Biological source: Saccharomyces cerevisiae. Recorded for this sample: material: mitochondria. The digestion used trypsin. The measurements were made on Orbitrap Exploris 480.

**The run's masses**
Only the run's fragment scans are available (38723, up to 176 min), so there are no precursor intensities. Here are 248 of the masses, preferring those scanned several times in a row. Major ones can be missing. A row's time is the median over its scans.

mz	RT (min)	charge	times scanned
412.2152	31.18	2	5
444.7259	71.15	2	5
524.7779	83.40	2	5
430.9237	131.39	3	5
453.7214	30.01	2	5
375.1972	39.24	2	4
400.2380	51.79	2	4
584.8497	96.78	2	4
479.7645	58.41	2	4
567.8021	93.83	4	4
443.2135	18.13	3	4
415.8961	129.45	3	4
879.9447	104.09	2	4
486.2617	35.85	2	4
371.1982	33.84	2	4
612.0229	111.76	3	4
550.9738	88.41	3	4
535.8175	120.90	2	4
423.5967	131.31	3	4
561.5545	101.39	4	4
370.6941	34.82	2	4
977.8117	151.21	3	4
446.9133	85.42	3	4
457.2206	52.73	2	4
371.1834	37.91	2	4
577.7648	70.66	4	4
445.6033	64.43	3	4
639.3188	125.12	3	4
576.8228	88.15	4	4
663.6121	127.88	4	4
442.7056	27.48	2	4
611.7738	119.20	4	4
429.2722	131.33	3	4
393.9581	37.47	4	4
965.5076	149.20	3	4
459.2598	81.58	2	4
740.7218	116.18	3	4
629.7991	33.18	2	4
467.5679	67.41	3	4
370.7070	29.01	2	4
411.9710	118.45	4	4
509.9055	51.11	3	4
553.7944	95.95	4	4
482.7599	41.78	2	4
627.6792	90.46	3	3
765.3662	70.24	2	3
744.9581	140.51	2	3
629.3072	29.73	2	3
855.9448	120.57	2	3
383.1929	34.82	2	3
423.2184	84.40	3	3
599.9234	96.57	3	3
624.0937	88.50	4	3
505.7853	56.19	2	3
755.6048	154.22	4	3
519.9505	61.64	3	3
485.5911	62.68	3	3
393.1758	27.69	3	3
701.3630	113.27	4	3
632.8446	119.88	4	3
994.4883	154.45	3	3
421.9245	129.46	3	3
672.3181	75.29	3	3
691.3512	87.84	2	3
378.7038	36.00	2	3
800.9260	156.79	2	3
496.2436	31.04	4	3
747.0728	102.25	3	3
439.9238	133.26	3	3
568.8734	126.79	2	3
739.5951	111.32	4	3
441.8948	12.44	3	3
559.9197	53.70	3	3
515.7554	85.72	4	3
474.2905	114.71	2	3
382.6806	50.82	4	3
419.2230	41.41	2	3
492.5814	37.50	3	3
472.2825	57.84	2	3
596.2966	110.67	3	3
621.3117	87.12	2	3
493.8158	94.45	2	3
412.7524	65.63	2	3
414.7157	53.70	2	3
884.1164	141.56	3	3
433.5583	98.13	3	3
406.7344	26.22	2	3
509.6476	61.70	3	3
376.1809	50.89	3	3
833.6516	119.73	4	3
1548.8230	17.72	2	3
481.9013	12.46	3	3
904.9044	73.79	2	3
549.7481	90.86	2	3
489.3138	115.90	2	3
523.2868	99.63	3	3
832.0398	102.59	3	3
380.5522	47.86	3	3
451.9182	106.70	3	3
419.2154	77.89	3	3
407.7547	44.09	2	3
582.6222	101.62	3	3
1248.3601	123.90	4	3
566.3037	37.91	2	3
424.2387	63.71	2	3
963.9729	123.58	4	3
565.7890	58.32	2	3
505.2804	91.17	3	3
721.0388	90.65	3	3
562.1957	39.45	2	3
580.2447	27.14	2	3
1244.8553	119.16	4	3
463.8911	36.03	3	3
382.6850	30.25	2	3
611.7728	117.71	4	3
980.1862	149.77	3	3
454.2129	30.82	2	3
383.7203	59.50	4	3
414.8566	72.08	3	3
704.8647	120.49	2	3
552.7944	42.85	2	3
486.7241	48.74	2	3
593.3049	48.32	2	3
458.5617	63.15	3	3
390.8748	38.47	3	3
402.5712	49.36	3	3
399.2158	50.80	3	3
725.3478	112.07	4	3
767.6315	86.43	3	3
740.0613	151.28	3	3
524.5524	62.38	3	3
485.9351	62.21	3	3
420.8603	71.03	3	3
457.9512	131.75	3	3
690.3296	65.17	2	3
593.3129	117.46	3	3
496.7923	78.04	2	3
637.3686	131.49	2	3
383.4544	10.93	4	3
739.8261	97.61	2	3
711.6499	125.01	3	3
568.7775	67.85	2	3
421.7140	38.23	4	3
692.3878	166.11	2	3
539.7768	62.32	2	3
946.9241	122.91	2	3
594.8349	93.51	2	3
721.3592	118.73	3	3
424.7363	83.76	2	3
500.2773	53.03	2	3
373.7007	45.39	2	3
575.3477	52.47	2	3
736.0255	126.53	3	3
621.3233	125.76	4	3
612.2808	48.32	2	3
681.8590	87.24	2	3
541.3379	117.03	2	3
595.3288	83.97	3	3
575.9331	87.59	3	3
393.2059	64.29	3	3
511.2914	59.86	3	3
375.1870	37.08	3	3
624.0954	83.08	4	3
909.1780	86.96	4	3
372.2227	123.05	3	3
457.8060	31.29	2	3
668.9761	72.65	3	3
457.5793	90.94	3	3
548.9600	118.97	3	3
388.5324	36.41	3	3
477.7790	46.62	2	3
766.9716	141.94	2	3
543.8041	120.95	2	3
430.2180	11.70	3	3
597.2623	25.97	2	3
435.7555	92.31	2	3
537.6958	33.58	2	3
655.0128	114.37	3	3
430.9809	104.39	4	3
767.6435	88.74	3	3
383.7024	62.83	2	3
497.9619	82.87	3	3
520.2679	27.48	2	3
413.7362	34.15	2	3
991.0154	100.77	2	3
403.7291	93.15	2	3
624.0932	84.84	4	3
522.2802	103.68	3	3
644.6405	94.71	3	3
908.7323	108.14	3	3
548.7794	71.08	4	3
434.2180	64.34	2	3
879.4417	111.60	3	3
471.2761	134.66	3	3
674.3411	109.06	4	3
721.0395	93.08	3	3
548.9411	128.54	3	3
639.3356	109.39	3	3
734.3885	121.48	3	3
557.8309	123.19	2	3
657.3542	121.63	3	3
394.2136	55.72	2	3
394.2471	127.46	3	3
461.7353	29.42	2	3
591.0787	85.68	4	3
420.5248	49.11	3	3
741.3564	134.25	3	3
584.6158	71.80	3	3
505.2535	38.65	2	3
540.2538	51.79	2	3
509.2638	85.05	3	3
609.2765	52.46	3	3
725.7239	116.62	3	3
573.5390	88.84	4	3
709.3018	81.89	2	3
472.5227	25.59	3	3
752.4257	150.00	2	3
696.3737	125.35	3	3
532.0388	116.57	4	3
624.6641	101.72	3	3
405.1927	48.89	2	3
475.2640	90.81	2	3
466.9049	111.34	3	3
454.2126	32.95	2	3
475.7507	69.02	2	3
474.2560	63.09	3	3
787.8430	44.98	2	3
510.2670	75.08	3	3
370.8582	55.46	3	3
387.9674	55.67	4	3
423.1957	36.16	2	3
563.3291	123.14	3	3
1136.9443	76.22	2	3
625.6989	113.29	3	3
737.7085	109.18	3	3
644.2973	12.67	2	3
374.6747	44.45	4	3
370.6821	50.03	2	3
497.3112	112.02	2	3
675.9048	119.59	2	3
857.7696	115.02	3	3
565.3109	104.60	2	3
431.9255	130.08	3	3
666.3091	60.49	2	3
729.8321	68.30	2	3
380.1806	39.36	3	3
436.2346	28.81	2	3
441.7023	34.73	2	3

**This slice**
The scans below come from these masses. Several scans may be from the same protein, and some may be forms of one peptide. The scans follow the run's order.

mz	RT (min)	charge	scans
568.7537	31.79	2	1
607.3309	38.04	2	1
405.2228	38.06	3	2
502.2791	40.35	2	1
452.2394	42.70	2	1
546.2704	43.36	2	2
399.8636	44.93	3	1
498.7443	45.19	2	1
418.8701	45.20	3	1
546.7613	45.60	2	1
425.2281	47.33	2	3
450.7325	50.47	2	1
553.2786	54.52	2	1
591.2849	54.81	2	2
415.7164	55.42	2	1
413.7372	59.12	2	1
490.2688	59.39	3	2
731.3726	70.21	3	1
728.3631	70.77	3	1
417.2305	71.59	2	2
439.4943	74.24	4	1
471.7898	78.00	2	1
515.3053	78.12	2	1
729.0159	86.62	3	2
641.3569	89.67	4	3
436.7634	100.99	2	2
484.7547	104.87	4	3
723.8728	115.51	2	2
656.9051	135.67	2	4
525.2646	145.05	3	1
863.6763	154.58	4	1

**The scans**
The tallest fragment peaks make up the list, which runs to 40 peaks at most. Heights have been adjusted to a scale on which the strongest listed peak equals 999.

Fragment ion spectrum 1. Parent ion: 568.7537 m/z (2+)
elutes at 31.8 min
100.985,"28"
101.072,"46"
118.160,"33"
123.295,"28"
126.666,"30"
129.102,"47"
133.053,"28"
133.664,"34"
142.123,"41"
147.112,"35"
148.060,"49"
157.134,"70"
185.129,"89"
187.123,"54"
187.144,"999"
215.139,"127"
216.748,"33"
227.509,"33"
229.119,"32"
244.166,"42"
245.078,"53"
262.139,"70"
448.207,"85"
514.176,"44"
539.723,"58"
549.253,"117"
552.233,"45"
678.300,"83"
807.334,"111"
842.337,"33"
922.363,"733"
Marked peaks: 147.112 = y1, 262.139 = y2, 448.207 = y4, 549.253 = y5, 678.300 = y6, 807.334 = y7, 922.363 = y8, 215.139 = b2, 129.102 = y1-18, 187.144 = a2, 229.119 = int(ID), 245.078 = int(DE)
Rank 1: TIDEETGEDK
Probability correct: 99%

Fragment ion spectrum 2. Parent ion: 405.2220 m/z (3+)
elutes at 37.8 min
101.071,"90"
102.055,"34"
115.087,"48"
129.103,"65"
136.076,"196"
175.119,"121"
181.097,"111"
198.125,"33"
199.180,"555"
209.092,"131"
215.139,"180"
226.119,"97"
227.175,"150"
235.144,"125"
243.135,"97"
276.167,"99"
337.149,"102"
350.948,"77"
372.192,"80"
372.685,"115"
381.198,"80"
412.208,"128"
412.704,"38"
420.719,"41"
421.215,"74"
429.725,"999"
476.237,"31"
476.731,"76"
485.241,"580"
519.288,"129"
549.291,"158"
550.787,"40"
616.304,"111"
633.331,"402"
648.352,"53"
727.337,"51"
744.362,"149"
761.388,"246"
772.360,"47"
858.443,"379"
Marked peaks: 175.119 = y1, 276.167 = y2, 519.288 = y4, 633.331 = y5, 761.388 = y6, 381.198 = y6^2, 858.443 = y7, 429.725 = y7^2, 550.787 = y9^2, 227.175 = b2, 616.304 = y5-17, 744.362 = y6-17, 372.192 = y6-18^2, 372.685 = y6-17^2, 420.719 = y7-18^2, 421.215 = y7-17^2, 485.241 = y8-18^2, 199.180 = a2, 198.125 = int(PQ-28), 215.139 = int(LE-28), 226.119 = int(PQ), 243.135 = int(LE), 101.071 = immonium Q, 102.055 = immonium E
Rank 1: LLEPQNDKTR
Probability correct: 99%

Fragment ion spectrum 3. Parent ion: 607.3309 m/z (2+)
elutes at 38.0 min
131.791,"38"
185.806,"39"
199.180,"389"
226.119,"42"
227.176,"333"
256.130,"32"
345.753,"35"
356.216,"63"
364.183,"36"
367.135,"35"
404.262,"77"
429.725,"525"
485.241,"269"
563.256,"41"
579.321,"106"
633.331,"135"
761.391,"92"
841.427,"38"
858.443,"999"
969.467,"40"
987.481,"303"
Same neutral mass as scan 2, at another charge and at about the same time. Recurring here: scan 2's b2, y5, y6, y7 and y7^2.
Marked peaks: 404.262 = y3, 633.331 = y5, 761.391 = y6, 858.443 = y7, 429.725 = y7^2, 987.481 = y8, 227.176 = b2, 356.216 = b3, 969.467 = y8-18, 485.241 = y8-18^2, 199.180 = a2, 226.119 = int(PQ)
Rank 1: LLEPQNDKTR
Probability correct: 99%

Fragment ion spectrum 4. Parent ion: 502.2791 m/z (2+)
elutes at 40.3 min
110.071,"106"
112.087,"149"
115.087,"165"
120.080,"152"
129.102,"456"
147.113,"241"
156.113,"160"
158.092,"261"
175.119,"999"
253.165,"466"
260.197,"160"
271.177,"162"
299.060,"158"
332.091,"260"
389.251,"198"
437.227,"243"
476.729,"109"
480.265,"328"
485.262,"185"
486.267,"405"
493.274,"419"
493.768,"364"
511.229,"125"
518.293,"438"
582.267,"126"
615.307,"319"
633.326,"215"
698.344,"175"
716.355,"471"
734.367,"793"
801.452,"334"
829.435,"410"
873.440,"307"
Marked peaks: 175.119 = y1, 389.251 = y3, 518.293 = y4, 633.326 = y5, 734.367 = y6, 486.267 = b4, 615.307 = b5, 716.355 = b6, 829.435 = b7, 158.092 = y1-17, 271.177 = y2-17, 873.440 = y7-17, 437.227 = y7-17^2, 253.165 = b2-17, 698.344 = b6-18, 493.274 = p-18^2, 493.768 = p-17^2, 112.087 = immonium R-17
Rank 1: LRTDETLR
Probability correct: 99%

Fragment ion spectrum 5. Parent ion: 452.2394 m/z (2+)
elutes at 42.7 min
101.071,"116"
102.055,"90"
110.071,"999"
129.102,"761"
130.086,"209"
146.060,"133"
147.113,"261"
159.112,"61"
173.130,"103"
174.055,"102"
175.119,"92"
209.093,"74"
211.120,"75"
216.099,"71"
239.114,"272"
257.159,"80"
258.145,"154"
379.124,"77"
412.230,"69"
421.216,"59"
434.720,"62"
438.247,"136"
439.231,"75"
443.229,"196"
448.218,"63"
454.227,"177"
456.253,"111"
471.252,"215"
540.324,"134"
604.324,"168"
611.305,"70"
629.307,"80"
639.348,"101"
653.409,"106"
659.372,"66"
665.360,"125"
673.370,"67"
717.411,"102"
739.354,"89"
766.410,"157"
Marked peaks: 147.113 = y1, 665.360 = y5, 766.410 = y6, 239.114 = b2, 439.231 = b4, 629.307 = b5, 129.102 = y1-18, 130.086 = y1-17, 257.159 = y2-18, 258.145 = y2-17, 448.218 = y3-17, 421.216 = b4-18, 739.354 = b6-18, 211.120 = a2, 443.229 = p-18^2, 101.071 = immonium Q, 110.071 = immonium H
Rank 1: HTLSW(kyn)QK
Probability correct: 90%

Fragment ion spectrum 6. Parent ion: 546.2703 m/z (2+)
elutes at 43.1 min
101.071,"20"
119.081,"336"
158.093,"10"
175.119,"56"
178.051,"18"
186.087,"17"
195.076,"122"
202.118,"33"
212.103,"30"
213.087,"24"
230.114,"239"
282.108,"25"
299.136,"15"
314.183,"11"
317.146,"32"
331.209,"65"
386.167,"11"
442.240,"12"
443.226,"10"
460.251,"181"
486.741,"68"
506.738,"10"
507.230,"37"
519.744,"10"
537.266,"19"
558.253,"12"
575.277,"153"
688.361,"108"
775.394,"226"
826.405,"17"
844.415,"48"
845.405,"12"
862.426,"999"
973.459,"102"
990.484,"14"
Marked peaks: 175.119 = y1, 331.209 = y3, 460.251 = y4, 575.277 = y5, 688.361 = y6, 775.394 = y7, 862.426 = y8, 990.484 = y9, 230.114 = b2, 317.146 = b3, 158.093 = y1-17, 314.183 = y3-17, 442.240 = y4-18, 443.226 = y4-17, 558.253 = y5-17, 844.415 = y8-18, 845.405 = y8-17, 973.459 = y9-17, 486.741 = y9-18^2, 212.103 = b2-18, 213.087 = b2-17, 299.136 = b3-18, 386.167 = b4-18, 202.118 = a2, 537.266 = p-18^2, 101.071 = immonium Q
Rank 1: TQSSLDEGVR
Probability correct: 99%

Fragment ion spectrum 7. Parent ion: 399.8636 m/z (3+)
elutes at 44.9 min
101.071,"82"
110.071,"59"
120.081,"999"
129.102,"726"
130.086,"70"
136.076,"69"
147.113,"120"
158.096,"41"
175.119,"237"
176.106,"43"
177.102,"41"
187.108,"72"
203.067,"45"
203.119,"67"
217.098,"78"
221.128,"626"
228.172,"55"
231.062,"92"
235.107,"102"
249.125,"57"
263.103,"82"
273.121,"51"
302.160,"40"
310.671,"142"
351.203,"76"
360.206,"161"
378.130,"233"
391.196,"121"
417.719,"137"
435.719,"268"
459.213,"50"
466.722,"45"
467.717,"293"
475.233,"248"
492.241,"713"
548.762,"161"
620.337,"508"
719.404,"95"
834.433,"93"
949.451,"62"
Marked peaks: 175.119 = y1, 391.196 = y3, 492.241 = y4, 620.337 = y5, 310.671 = y5^2, 719.404 = y6, 360.206 = y6^2, 834.433 = y7, 417.719 = y7^2, 949.451 = y8, 475.233 = y8^2, 548.762 = y9^2, 249.125 = b2, 273.121 = y2-17, 302.160 = y5-17^2, 351.203 = y6-18^2, 466.722 = y8-17^2, 221.128 = a2, 203.067 = int(DD-28), 228.172 = int(VK), 231.062 = int(DD), 235.107 = int(FD-28), 263.103 = int(FD), 378.130 = int(FDD), 120.081 = immonium F
Rank 1: TFDDVKTTDR
Probability correct: 99%

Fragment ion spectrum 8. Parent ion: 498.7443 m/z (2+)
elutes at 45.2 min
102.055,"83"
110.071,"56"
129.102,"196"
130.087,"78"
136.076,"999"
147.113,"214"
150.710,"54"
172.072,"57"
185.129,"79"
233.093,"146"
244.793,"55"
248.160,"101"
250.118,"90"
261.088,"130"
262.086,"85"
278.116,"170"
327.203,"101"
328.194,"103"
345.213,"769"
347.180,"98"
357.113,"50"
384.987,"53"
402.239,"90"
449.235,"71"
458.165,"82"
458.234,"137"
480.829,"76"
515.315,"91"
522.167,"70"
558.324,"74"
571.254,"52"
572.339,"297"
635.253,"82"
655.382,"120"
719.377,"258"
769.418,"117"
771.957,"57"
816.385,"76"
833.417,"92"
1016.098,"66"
Marked peaks: 147.113 = y1, 248.160 = y2, 345.213 = y3, 515.315 = y5, 572.339 = y6, 719.377 = y7, 833.417 = y8, 278.116 = b2, 129.102 = y1-18, 130.087 = y1-17, 327.203 = y3-18, 769.418 = y8-64, 816.385 = y8-17, 261.088 = b2-17, 522.167 = b5-17, 635.253 = b6-17, 250.118 = a2, 262.086 = int(NM(ox)), 136.076 = immonium Y
Rank 1: YNM(ox)GGIPTK
Probability correct: 99%

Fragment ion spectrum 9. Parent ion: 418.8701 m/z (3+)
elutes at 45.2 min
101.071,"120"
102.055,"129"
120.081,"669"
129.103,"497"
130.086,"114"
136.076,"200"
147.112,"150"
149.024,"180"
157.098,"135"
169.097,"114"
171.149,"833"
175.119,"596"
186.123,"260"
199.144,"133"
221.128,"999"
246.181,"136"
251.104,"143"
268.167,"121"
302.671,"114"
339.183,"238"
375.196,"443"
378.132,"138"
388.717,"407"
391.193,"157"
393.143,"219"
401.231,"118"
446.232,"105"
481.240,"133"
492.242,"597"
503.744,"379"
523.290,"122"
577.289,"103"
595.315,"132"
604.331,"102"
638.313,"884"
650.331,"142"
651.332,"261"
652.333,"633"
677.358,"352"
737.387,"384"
Compared with scan 7, the neutral mass is about 57.02 Da heavier. Recurring here: that scan's y1, y3 and y4. Shifted by that mass, divided by the ion's charge: scan 7's y5 to 677.358, y5^2 to 339.183, y6^2 to 388.717, y7^2 to 446.232, y8^2 to 503.744.
Marked peaks: 175.119 = y1, 391.193 = y3, 492.242 = y4, 677.358 = y5, 339.183 = y5^2, 388.717 = y6^2, 446.232 = y7^2, 503.744 = y8^2, 221.128 = a2, 378.132 = int(FDD), 120.081 = immonium F
Rank 1: TFDDVK(cam)TTDR
Probability correct: 90%

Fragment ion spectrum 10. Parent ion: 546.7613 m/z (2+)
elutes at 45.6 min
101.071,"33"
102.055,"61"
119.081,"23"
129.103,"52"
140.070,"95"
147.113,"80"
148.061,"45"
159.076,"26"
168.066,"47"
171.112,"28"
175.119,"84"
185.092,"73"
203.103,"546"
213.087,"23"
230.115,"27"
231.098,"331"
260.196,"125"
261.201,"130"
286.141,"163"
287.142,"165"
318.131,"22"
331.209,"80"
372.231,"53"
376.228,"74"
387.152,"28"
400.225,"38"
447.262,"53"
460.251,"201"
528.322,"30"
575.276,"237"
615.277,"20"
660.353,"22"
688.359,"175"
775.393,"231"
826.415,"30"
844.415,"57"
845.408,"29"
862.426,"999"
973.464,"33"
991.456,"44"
Compared with scan 6, this peptide measures about 0.98 Da heavier. The peaks in common include scan 6's y1, y3, y4, y5, y6, y7 and y8. Moved by the same mass: scan 6's b2 to 231.098, b3 to 318.131, y9 to 991.456.
Marked peaks: 175.119 = y1, 331.209 = y3, 460.251 = y4, 575.276 = y5, 688.359 = y6, 775.393 = y7, 862.426 = y8, 991.456 = y9, 231.098 = b2, 318.131 = b3, 844.415 = y8-18, 845.408 = y8-17, 973.464 = y9-18, 213.087 = b2-18, 387.152 = b4-18, 203.103 = a2, 286.141 = int(EGV), 102.055 = immonium E
Rank 1: TQ(deam)SSLDEGVR
Probability correct: 99%

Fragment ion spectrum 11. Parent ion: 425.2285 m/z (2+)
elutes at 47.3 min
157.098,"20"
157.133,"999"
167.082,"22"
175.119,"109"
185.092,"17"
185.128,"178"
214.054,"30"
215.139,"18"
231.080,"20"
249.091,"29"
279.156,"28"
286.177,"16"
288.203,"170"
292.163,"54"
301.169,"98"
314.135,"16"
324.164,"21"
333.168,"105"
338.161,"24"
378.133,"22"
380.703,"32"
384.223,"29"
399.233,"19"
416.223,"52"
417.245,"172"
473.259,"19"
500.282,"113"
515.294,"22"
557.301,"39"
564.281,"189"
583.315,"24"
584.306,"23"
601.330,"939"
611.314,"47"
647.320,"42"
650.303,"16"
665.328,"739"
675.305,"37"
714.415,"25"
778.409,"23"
Marked peaks: 175.119 = y1, 288.203 = y2, 417.245 = y3, 564.281 = y4, 665.328 = y5, 333.168 = y5^2, 778.409 = y6, 185.128 = b2, 286.177 = b3, 399.233 = y3-18, 500.282 = y4-64, 601.330 = y5-64, 647.320 = y5-18, 301.169 = y5-64^2, 324.164 = y5-18^2, 714.415 = y6-64, 380.703 = y6-18^2, 157.133 = a2, 416.223 = p-18^2, 215.139 = int(IT), 231.080 = int(TM(ox)-18), 249.091 = int(TM(ox)), 378.133 = int(TM(ox)E)
Rank 1: AITM(ox)EIR
Probability correct: 99%

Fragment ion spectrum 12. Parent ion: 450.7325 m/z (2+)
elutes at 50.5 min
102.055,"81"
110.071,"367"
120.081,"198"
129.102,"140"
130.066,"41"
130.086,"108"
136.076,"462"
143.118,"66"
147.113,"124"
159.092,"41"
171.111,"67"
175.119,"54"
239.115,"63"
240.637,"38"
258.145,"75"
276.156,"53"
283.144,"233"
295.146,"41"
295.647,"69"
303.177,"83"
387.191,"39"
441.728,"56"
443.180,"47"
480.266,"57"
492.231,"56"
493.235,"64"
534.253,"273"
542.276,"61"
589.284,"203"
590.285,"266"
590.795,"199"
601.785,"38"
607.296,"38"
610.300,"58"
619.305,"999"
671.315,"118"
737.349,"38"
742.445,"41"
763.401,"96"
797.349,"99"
Compared with scan 5, the neutral mass is about 3.01 Da lighter. Recurring here: scan 5's b2 and y1. Shifted by that mass: scan 5's y6 to 763.401.
Marked peaks: 147.113 = y1, 276.156 = y2, 763.401 = y6, 239.115 = b2, 129.102 = y1-18, 130.086 = y1-17, 258.145 = y2-18, 607.296 = b5-18, 441.728 = p-18^2, 110.071 = immonium H, 159.092 = immonium W
Rank 1: HTLSWQ(deam)K
Probability correct: 75%

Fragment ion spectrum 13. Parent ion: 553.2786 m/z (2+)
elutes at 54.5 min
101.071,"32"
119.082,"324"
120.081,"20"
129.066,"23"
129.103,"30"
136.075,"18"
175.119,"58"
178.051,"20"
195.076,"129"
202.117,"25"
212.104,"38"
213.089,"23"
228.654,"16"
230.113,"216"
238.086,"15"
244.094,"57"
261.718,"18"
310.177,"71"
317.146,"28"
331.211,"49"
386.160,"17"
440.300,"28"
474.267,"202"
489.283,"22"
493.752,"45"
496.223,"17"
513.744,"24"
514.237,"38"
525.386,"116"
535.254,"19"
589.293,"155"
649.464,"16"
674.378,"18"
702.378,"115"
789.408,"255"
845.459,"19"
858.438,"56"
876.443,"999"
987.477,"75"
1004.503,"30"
Against scan 6, the neutral mass is about 14.02 Da heavier. Recurring here: that scan's b2, b3, y1 and y3. Moved by the same mass: scan 6's y4 to 474.267, y5 to 589.293, y6 to 702.378, y7 to 789.408, y8 to 876.443.
Marked peaks: 175.119 = y1, 331.211 = y3, 474.267 = y4, 589.293 = y5, 702.378 = y6, 789.408 = y7, 876.443 = y8, 1004.503 = y9, 230.113 = b2, 317.146 = b3, 858.438 = y8-18, 987.477 = y9-17, 493.752 = y9-18^2, 212.104 = b2-18, 213.089 = b2-17, 202.117 = a2, 101.071 = immonium Q
Rank 1: TQSSLDE(me)GVR
Probability correct: 90%

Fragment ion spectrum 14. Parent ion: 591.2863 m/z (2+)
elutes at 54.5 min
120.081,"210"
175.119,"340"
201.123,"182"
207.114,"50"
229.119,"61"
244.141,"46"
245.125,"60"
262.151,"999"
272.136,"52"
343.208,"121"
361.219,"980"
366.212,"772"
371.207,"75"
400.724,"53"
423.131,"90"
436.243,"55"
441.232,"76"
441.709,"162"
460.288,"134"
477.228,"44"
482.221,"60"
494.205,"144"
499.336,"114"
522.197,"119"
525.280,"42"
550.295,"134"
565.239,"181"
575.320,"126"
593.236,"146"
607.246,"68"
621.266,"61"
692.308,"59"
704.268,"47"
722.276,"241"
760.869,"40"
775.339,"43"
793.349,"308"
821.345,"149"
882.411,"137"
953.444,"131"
Marked peaks: 175.119 = y1, 262.151 = y2, 361.219 = y3, 460.288 = y4, 575.320 = y5, 366.212 = y6^2, 882.411 = y7, 441.709 = y7^2, 953.444 = y8, 477.228 = y8^2, 229.119 = b2, 607.246 = b5, 722.276 = b6, 821.345 = b7, 244.141 = y2-18, 245.125 = y2-17, 343.208 = y3-18, 704.268 = b6-18, 201.123 = a2, 793.349 = a7, 272.136 = int(RD), 371.207 = int(RDV), 423.131 = int(C(triox)RD), 522.197 = int(C(triox)RDV)
Rank 1: DLAC(triox)RDVVSR
Probability correct: 90%

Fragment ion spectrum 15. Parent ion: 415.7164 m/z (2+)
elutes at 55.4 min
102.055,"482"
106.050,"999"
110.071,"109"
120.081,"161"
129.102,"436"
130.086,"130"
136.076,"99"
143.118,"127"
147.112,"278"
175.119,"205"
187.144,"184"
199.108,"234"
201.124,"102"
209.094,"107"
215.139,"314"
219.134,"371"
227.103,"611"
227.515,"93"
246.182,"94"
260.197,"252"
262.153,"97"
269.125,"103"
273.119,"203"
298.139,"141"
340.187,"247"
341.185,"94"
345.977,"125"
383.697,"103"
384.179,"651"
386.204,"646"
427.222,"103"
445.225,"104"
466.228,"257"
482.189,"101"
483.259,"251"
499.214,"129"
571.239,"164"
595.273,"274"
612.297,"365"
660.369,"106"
Marked peaks: 106.050 = y1, 219.134 = y2, 445.225 = y4, 215.139 = b2, 386.204 = b4, 483.259 = b5, 612.297 = b6, 201.124 = y2-18, 427.222 = y4-18, 466.228 = b5-17, 595.273 = b6-17, 187.144 = a2, 199.108 = int(PE-28), 209.094 = int(PE-18), 227.103 = int(PE), 269.125 = int(GNP), 273.119 = int(TGN), 340.187 = int(PEL), 102.055 = immonium E
Rank 1: LTGNPELS
Probability correct: 98%

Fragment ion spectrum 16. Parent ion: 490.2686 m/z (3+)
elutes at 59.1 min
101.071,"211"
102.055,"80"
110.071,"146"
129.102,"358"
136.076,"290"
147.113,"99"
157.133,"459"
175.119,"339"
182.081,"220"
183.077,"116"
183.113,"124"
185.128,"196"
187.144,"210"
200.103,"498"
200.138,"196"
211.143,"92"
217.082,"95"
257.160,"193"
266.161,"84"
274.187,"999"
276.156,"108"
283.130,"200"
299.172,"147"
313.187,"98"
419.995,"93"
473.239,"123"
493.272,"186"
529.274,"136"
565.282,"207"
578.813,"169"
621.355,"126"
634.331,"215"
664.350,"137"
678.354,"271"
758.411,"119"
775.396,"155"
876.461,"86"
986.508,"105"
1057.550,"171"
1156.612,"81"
Marked peaks: 182.081 = y1, 283.130 = y2, 493.272 = y4, 621.355 = y5, 758.411 = y6, 986.508 = y8, 1057.550 = y9, 529.274 = y9^2, 1156.612 = y10, 578.813 = y10^2, 678.354 = y12^2, 185.128 = b2, 313.187 = b3, 634.331 = y11-17^2, 157.133 = a2, 200.103 = int(AQ), 211.143 = int(PL), 266.161 = int(HK), 299.172 = int(AQV), 101.071 = immonium Q, 110.071 = immonium H, 136.076 = immonium Y
Rank 1: IAQVANNHKPLTY
Probability correct: 99%

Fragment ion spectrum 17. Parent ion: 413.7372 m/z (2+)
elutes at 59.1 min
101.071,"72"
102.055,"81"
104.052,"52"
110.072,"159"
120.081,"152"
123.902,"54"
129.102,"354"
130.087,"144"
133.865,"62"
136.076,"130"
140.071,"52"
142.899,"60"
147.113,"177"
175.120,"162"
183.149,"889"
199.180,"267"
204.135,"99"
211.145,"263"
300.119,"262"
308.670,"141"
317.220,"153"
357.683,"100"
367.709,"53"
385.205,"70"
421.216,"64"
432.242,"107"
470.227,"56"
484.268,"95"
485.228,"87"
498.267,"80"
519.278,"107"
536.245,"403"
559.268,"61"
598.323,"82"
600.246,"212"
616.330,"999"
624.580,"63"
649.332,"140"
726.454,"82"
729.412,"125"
Marked peaks: 147.113 = y1, 204.135 = y2, 317.220 = y3, 432.242 = y4, 519.278 = y5, 616.330 = y6, 308.670 = y6^2, 729.412 = y7, 211.145 = b2, 129.102 = y1-18, 130.087 = y1-17, 598.323 = y6-18, 183.149 = a2, 300.119 = int(PSD), 470.227 = int(PSDLG)
Rank 1: PLPSDLGK
Probability correct: 99%

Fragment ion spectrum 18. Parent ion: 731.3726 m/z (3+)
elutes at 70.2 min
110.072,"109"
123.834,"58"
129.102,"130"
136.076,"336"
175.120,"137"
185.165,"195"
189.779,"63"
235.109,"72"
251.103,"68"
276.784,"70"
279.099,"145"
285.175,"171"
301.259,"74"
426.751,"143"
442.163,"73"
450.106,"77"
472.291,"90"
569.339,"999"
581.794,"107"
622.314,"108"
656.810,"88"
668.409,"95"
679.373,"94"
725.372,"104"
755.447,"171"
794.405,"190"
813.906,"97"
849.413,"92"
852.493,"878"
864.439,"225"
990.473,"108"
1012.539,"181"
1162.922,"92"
Marked peaks: 175.120 = y1, 472.291 = y4, 569.339 = y5, 285.175 = y5^2, 668.409 = y6, 755.447 = y7, 852.493 = y8, 426.751 = y8^2, 1012.539 = y9, 813.906 = y14^2, 864.439 = y15^2, 622.314 = y16^3, 990.473 = y17^2, 679.373 = b6, 794.405 = b7, 581.794 = b10-18^2, 185.165 = a2, 725.372 = p-18^3, 110.072 = immonium H
Rank 1: VIDHTLDEKEC(cam)PSVPPTVR
Probability correct: 99%

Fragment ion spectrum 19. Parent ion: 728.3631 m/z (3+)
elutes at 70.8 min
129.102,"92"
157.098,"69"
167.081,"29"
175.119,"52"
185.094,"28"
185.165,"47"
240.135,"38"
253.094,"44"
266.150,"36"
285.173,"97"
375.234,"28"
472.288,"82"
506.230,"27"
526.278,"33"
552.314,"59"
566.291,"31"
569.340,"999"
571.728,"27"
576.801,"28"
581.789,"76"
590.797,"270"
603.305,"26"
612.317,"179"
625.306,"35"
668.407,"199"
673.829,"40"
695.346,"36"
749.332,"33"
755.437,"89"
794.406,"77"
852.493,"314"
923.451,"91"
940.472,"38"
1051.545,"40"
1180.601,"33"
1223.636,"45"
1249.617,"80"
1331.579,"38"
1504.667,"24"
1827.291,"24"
Compared with scan 18, the neutral mass is about 9.03 Da lighter. The peaks in common include that scan's b7, y1, y4, y5, y5^2, y6, y7 and y8.
Marked peaks: 175.119 = y1, 375.234 = y3, 472.288 = y4, 569.340 = y5, 285.173 = y5^2, 668.407 = y6, 755.437 = y7, 852.493 = y8, 695.346 = y12^2, 566.291 = b5, 794.406 = b7, 923.451 = b8, 1051.545 = b9, 526.278 = b9^2, 1180.601 = b10, 590.797 = b10^2, 1331.579 = b11, 552.314 = y5-17, 581.789 = b10-18^2, 749.332 = b13-18^2, 185.165 = a2, 157.098 = int(PS-28), 167.081 = int(PS-18), 185.094 = int(PS), 253.094 = int(DH)
Rank 1: VIDHTLDEKEC(triox)PSVPPTVR
Probability correct: 90%

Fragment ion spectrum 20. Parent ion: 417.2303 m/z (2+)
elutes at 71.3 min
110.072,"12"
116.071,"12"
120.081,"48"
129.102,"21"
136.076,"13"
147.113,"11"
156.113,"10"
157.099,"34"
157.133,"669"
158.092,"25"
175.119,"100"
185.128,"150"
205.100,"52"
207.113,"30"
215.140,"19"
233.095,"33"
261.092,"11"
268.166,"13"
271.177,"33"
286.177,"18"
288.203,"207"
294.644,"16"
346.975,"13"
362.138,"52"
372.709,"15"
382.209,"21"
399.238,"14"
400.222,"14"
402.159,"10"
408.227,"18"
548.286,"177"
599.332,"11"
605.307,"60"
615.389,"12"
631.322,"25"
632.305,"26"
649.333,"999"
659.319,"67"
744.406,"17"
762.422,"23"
Relative to scan 11, the neutral mass is about 16.00 Da lighter. Recurring here: scan 11's b2, b3, y1 and y2. Shifted by that mass: scan 11's y4 to 548.286, y5 to 649.333, y6 to 762.422.
Marked peaks: 175.119 = y1, 288.203 = y2, 548.286 = y4, 649.333 = y5, 762.422 = y6, 185.128 = b2, 286.177 = b3, 158.092 = y1-17, 271.177 = y2-17, 399.238 = y3-18, 400.222 = y3-17, 631.322 = y5-18, 632.305 = y5-17, 744.406 = y6-18, 372.709 = y6-18^2, 268.166 = b3-18, 157.133 = a2, 408.227 = p-18^2, 205.100 = int(TM-28), 215.140 = int(IT), 233.095 = int(TM), 261.092 = int(ME), 362.138 = int(TME)
Rank 1: AITMEIR
Probability correct: 98%

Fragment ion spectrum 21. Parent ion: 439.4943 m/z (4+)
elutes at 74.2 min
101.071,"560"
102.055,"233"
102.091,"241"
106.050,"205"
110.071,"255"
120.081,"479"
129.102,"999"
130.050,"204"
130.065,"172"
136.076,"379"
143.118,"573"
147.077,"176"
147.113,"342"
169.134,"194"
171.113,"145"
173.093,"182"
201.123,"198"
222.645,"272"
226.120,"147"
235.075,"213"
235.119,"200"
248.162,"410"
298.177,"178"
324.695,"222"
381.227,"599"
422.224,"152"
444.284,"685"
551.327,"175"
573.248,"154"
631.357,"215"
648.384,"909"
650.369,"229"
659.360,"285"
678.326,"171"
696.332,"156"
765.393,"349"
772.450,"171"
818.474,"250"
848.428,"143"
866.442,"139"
Marked peaks: 147.113 = y1, 381.227 = y3, 551.327 = y5, 648.384 = y6, 324.695 = y6^2, 171.113 = b2, 650.369 = b7, 765.393 = b8, 866.442 = b9, 129.102 = y1-18, 631.357 = y6-17, 848.428 = b9-18, 143.118 = a2, 101.071 = immonium Q, 110.071 = immonium H
Rank 1: AVAHTVADTLQPGLPHK
Probability correct: 99%

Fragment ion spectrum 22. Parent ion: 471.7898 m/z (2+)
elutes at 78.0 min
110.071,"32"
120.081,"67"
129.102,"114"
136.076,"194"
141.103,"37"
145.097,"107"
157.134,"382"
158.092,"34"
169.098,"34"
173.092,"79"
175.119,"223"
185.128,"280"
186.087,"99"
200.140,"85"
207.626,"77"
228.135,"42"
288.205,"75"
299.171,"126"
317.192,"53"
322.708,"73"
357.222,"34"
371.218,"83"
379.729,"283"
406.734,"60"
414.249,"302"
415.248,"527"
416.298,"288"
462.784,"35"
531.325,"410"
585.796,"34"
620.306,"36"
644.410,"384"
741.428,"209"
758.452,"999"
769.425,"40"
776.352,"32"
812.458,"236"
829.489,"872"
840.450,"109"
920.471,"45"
Marked peaks: 175.119 = y1, 288.205 = y2, 416.298 = y3, 531.325 = y4, 644.410 = y5, 322.708 = y5^2, 758.452 = y6, 379.729 = y6^2, 829.489 = y7, 415.248 = y7^2, 185.128 = b2, 299.171 = b3, 158.092 = y1-17, 741.428 = y6-17, 371.218 = y6-17^2, 812.458 = y7-17, 406.734 = y7-17^2, 157.134 = a2, 462.784 = p-18^2, 186.087 = int(AN), 200.140 = int(NL-28), 228.135 = int(NL)
Rank 1: IANLDKLR
Probability correct: 99%

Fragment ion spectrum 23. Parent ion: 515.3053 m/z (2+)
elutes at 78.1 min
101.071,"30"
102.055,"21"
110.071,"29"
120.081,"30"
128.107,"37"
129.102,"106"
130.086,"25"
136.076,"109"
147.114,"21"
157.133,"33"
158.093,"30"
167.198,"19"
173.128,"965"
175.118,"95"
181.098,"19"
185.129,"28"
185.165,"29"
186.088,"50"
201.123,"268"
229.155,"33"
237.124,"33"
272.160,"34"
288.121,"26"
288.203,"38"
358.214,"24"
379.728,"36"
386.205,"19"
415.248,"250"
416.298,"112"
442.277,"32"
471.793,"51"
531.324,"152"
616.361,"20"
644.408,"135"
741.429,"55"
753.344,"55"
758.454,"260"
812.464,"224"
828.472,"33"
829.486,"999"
Against scan 22, this peptide measures about 87.03 Da heavier. The peaks in common include that scan's y2, y3, y4, y5, y6, y6^2, y7 and y7^2. Moved by the same mass: that scan's b2 to 272.160 (b3 here), b3 to 386.205 (b4 here).
Marked peaks: 175.118 = y1, 288.203 = y2, 416.298 = y3, 531.324 = y4, 644.408 = y5, 758.454 = y6, 379.728 = y6^2, 829.486 = y7, 415.248 = y7^2, 471.793 = y8^2, 201.123 = b2, 272.160 = b3, 386.205 = b4, 158.093 = y1-17, 741.429 = y6-17, 812.464 = y7-17, 173.128 = a2, 157.133 = int(IA-28), 185.129 = int(IA), 186.088 = int(AN)
Rank 1: SIANLDKLR
Probability correct: 99%

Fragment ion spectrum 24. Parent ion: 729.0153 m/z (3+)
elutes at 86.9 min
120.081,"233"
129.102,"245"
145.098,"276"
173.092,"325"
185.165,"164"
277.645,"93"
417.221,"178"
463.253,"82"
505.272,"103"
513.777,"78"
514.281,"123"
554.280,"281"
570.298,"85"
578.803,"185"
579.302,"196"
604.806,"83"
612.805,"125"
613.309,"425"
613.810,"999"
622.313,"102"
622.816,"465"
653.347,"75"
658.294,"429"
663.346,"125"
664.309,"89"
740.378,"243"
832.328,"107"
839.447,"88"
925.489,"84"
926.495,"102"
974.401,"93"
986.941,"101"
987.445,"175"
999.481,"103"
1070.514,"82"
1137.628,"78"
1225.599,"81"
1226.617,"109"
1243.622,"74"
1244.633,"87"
Marked peaks: 417.221 = y4, 554.280 = y5, 277.645 = y5^2, 653.347 = y6, 740.378 = y7, 839.447 = y8, 999.481 = y9, 1070.514 = y10, 664.309 = y13^2, 986.941 = y19^2, 658.294 = y19^3, 185.165 = a2, 987.445 = y19^2 M+1
Rank 1: VIPGLM(ox)AC(cam)GEAAC(cam)VSVHGANR
Probability correct: 90%

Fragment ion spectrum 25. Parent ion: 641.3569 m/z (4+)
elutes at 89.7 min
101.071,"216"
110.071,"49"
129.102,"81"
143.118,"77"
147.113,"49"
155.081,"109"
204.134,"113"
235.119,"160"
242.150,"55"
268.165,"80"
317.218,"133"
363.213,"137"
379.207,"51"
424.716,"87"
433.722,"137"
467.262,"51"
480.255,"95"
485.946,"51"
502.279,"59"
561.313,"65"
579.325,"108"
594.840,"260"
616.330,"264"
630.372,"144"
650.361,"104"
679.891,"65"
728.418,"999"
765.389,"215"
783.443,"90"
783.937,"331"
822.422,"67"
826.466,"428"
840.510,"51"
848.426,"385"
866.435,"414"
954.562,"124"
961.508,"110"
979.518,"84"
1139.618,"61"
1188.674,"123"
Against scan 21, the neutral mass is about 807.45 Da heavier. The peaks in common include that scan's b7, b8, b9 and y1. Shifted by that mass, divided by the ion's charge: that scan's y3 to 1188.674 (y11 here), y6^2 to 728.418 (y14^2 here).
Marked peaks: 147.113 = y1, 204.134 = y2, 317.218 = y3, 616.330 = y6, 826.466 = y8, 954.562 = y9, 1188.674 = y11, 594.840 = y11^2, 679.891 = y13^2, 728.418 = y14^2, 485.946 = y14^3, 242.150 = b3, 379.207 = b4, 480.255 = b5, 579.325 = b6, 650.361 = b7, 765.389 = b8, 866.435 = b9, 433.722 = b9^2, 979.518 = b10, 129.102 = y1-18, 783.443 = y15-18^2, 783.937 = y15-17^2, 561.313 = b6-18, 848.426 = b9-18, 424.716 = b9-18^2, 961.508 = b10-18, 143.118 = a2, 155.081 = int(PG), 235.119 = int(PH), 268.165 = int(PGL), 363.213 = int(PHK), 502.279 = int(PGLPH), 630.372 = int(PGLPHK), 101.071 = immonium Q, 110.071 = immonium H
Rank 1: AVAHTVADTLQPGLPHKPLPSDLGK
Probability correct: 99%

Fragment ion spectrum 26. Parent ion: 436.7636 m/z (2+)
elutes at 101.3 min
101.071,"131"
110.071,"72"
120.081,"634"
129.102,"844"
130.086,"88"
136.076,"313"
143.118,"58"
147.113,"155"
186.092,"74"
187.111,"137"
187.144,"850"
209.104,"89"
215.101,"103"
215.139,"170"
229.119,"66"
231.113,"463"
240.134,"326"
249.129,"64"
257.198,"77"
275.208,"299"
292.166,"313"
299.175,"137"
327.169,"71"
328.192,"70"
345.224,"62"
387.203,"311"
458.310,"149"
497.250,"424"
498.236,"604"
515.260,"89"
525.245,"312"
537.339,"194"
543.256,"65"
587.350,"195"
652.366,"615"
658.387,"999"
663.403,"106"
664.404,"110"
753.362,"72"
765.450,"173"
Marked peaks: 345.224 = y3, 458.310 = y4, 587.350 = y5, 658.387 = y6, 215.139 = b2, 187.144 = a2
Rank 1: TLAELLGR
Probability correct: 99%

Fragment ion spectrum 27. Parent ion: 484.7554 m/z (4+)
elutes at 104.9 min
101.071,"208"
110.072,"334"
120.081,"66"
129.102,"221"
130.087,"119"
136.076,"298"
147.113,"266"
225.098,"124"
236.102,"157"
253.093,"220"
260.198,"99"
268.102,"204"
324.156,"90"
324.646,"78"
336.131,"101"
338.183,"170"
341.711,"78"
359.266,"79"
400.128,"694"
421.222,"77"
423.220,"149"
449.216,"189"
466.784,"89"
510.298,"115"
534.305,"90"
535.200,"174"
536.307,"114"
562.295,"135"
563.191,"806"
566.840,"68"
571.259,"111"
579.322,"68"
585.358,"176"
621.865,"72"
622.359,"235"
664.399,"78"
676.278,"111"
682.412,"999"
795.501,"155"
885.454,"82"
Marked peaks: 147.113 = y1, 260.198 = y2, 359.266 = y3, 585.358 = y5, 682.412 = y6, 341.711 = y6^2, 795.501 = y7, 466.784 = y8^2, 510.298 = y9^2, 566.840 = y10^2, 253.093 = b2, 400.128 = b3, 563.191 = b4, 676.278 = b5, 571.259 = b9^2, 129.102 = y1-18, 130.087 = y1-17, 664.399 = y6-18, 621.865 = y11-18^2, 622.359 = y11-17^2, 336.131 = b3-64, 225.098 = a2, 535.200 = a4, 324.156 = int(PPE), 338.183 = int(LSH), 536.307 = int(PPEVL), 101.071 = immonium Q, 110.072 = immonium H, 136.076 = immonium Y
Rank 1: DHM(ox)YLQLSHLPPEVLK
Probability correct: 99%

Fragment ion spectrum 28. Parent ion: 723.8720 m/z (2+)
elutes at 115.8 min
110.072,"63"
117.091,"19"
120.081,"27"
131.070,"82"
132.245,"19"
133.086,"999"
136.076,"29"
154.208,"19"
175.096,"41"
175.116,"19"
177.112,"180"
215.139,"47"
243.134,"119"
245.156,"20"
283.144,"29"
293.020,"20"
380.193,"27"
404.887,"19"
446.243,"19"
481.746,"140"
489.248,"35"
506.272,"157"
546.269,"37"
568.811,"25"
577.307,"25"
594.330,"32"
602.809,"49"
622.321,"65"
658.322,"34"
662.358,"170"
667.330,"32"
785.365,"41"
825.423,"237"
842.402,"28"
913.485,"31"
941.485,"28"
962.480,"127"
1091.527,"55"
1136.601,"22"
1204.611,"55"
Marked peaks: 175.116 = y1, 506.272 = y4, 662.358 = y6, 825.423 = y7, 962.480 = y8, 481.746 = y8^2, 1091.527 = y9, 546.269 = y9^2, 1204.611 = y10, 602.809 = y10^2, 667.330 = y11^2, 243.134 = b2, 622.321 = b5, 842.402 = b7, 941.485 = b8, 489.248 = y4-17, 658.322 = y11-18^2, 215.139 = a2, 380.193 = int(LEH), 110.072 = immonium H, 120.081 = immonium F, 136.076 = immonium Y
Rank 1: IELEHYGVPFSR
Probability correct: 99%

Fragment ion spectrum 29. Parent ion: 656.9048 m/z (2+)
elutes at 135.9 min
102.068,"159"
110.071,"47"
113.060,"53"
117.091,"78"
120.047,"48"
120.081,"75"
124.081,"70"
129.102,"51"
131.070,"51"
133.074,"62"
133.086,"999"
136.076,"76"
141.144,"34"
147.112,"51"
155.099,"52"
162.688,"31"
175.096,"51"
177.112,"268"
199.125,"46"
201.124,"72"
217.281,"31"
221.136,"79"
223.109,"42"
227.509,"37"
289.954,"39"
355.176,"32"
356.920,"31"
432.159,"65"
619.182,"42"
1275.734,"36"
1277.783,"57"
Marked peaks: nothing assigned
Rank 1: no confident match

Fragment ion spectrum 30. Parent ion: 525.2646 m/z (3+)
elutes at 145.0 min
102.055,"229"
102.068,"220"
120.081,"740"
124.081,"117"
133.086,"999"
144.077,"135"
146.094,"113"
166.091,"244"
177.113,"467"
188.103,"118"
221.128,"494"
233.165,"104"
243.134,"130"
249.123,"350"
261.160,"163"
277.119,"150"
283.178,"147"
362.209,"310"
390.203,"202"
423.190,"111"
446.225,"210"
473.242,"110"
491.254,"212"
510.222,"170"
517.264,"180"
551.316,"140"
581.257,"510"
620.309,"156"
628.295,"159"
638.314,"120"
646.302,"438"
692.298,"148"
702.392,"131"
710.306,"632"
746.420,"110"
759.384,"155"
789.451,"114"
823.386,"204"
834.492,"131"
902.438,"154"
Marked peaks: 423.190 = y3, 510.222 = y4, 581.257 = y5, 710.306 = y6, 823.386 = y7, 249.123 = b2, 362.209 = b3, 638.314 = b5, 446.225 = y4-64, 517.264 = y5-64, 646.302 = y6-64, 692.298 = y6-18, 759.384 = y7-64, 620.309 = b5-18, 221.128 = a2, 233.165 = int(FL-28), 243.134 = int(EI), 261.160 = int(FL), 277.119 = int(FE), 390.203 = int(LFE), 102.055 = immonium E, 120.081 = immonium F
Rank 1: TFLFEILEASM(ox)EK
Probability correct: 99%

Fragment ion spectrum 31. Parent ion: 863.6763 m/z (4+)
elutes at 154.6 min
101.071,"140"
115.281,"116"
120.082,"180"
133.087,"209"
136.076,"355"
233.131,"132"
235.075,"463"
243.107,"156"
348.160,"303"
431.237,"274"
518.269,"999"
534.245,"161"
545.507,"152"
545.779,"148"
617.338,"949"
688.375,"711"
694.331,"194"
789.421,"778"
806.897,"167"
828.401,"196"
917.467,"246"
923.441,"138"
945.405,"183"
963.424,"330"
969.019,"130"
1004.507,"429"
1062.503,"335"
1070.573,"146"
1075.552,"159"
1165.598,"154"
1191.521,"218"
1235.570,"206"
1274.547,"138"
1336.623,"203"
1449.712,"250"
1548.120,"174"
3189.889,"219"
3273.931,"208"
Marked peaks: 431.237 = y4, 518.269 = y5, 617.338 = y6, 688.375 = y7, 789.421 = y8, 1004.507 = y10, 1075.552 = y11, 1235.570 = y12, 1336.623 = y13, 1449.712 = y14, 235.075 = b2, 348.160 = b3, 534.245 = b4, 963.424 = b8, 1062.503 = b9, 945.405 = b8-18, 101.071 = immonium Q
Rank 1: SM(ox)IWNSDLVETLELQNLLTC(cam)ASQTAVSAANR
Probability correct: 99%

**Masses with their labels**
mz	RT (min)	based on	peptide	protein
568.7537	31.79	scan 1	TIDEETGEDK	SDH1 (or a close relative)
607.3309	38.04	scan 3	LLEPQNDKTR	MRP51
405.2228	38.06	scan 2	LLEPQNDKTR	MRP51
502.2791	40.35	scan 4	LRTDETLR	YPR010C-A
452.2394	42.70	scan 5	HTLSW(kyn)QK	SDH1 (or a close relative)
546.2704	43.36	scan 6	TQSSLDEGVR	SDH1
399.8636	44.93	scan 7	TFDDVKTTDR	SDH1
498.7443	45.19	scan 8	YNM(ox)GGIPTK	SDH1 (or a close relative)
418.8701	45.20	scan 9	TFDDVK(cam)TTDR	SDH1
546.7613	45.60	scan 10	TQ(deam)SSLDEGVR	SDH1
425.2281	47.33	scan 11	AITM(ox)EIR	SDH1 (or a close relative)
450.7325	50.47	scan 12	HTLSWQ(deam)K (uncertain)	SDH1 (or a close relative), if the peptide is right
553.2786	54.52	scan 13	TQSSLDE(me)GVR	SDH1
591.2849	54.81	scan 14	DLAC(triox)RDVVSR	SDH1
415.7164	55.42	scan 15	LTGNPELS	YPR010C-A
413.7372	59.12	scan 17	PLPSDLGK	SDH1
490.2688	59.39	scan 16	IAQVANNHKPLTY	MRP51
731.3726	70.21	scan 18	VIDHTLDEKEC(cam)PSVPPTVR	SDH1
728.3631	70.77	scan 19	VIDHTLDEKEC(triox)PSVPPTVR	SDH1
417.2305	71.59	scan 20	AITMEIR	SDH1 (or a close relative)
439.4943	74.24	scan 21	AVAHTVADTLQPGLPHK	SDH1
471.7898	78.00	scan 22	IANLDKLR	SDH1
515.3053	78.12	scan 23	SIANLDKLR	SDH1
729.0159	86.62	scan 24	VIPGLM(ox)AC(cam)GEAAC(cam)VSVHGANR	SDH1 (or a close relative)
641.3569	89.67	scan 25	AVAHTVADTLQPGLPHKPLPSDLGK	SDH1
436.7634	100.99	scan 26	TLAELLGR	MRP51
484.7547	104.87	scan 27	DHM(ox)YLQLSHLPPEVLK	SDH1
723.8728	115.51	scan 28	IELEHYGVPFSR	SDH1
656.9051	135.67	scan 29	unlabelled	-
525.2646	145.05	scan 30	TFLFEILEASM(ox)EK	MRP51
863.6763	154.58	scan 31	SM(ox)IWNSDLVETLELQNLLTC(cam)ASQTAVSAANR	SDH1

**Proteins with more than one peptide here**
- Scans 1, 5, 6, 7, 8, 9, 10, 11, 13, 14, 17, 18, 19, 20, 21, 22, 23, 24, 25, 27, 28 and 31: 17 peptides of Succinate dehydrogenase [ubiquinone] flavoprotein subunit, mitochondrial (SDH1, Q00711). These scans cover residues 142-153, 327-343, 353-368, 399-407, 414-444, 459-483, 485-493, 521-530, 538-578, 601-607 and 620-638 of its 640 residues. 5 of the peptides could also come from a close relative. Scan 12 may belong here too.
- Scans 2, 3, 16, 26 and 30: 4 peptides of Small ribosomal subunit protein bS1m (MRP51, Q02950). These scans cover residues 2-9, 12-24, 275-287 and 297-306 of its 344 residues.
- Scans 4 and 15: 2 peptides of UPF0495 protein YPR010C-A (YPR010C-A, A5Z2X5). These scans cover residues 46-61 of its 72 residues.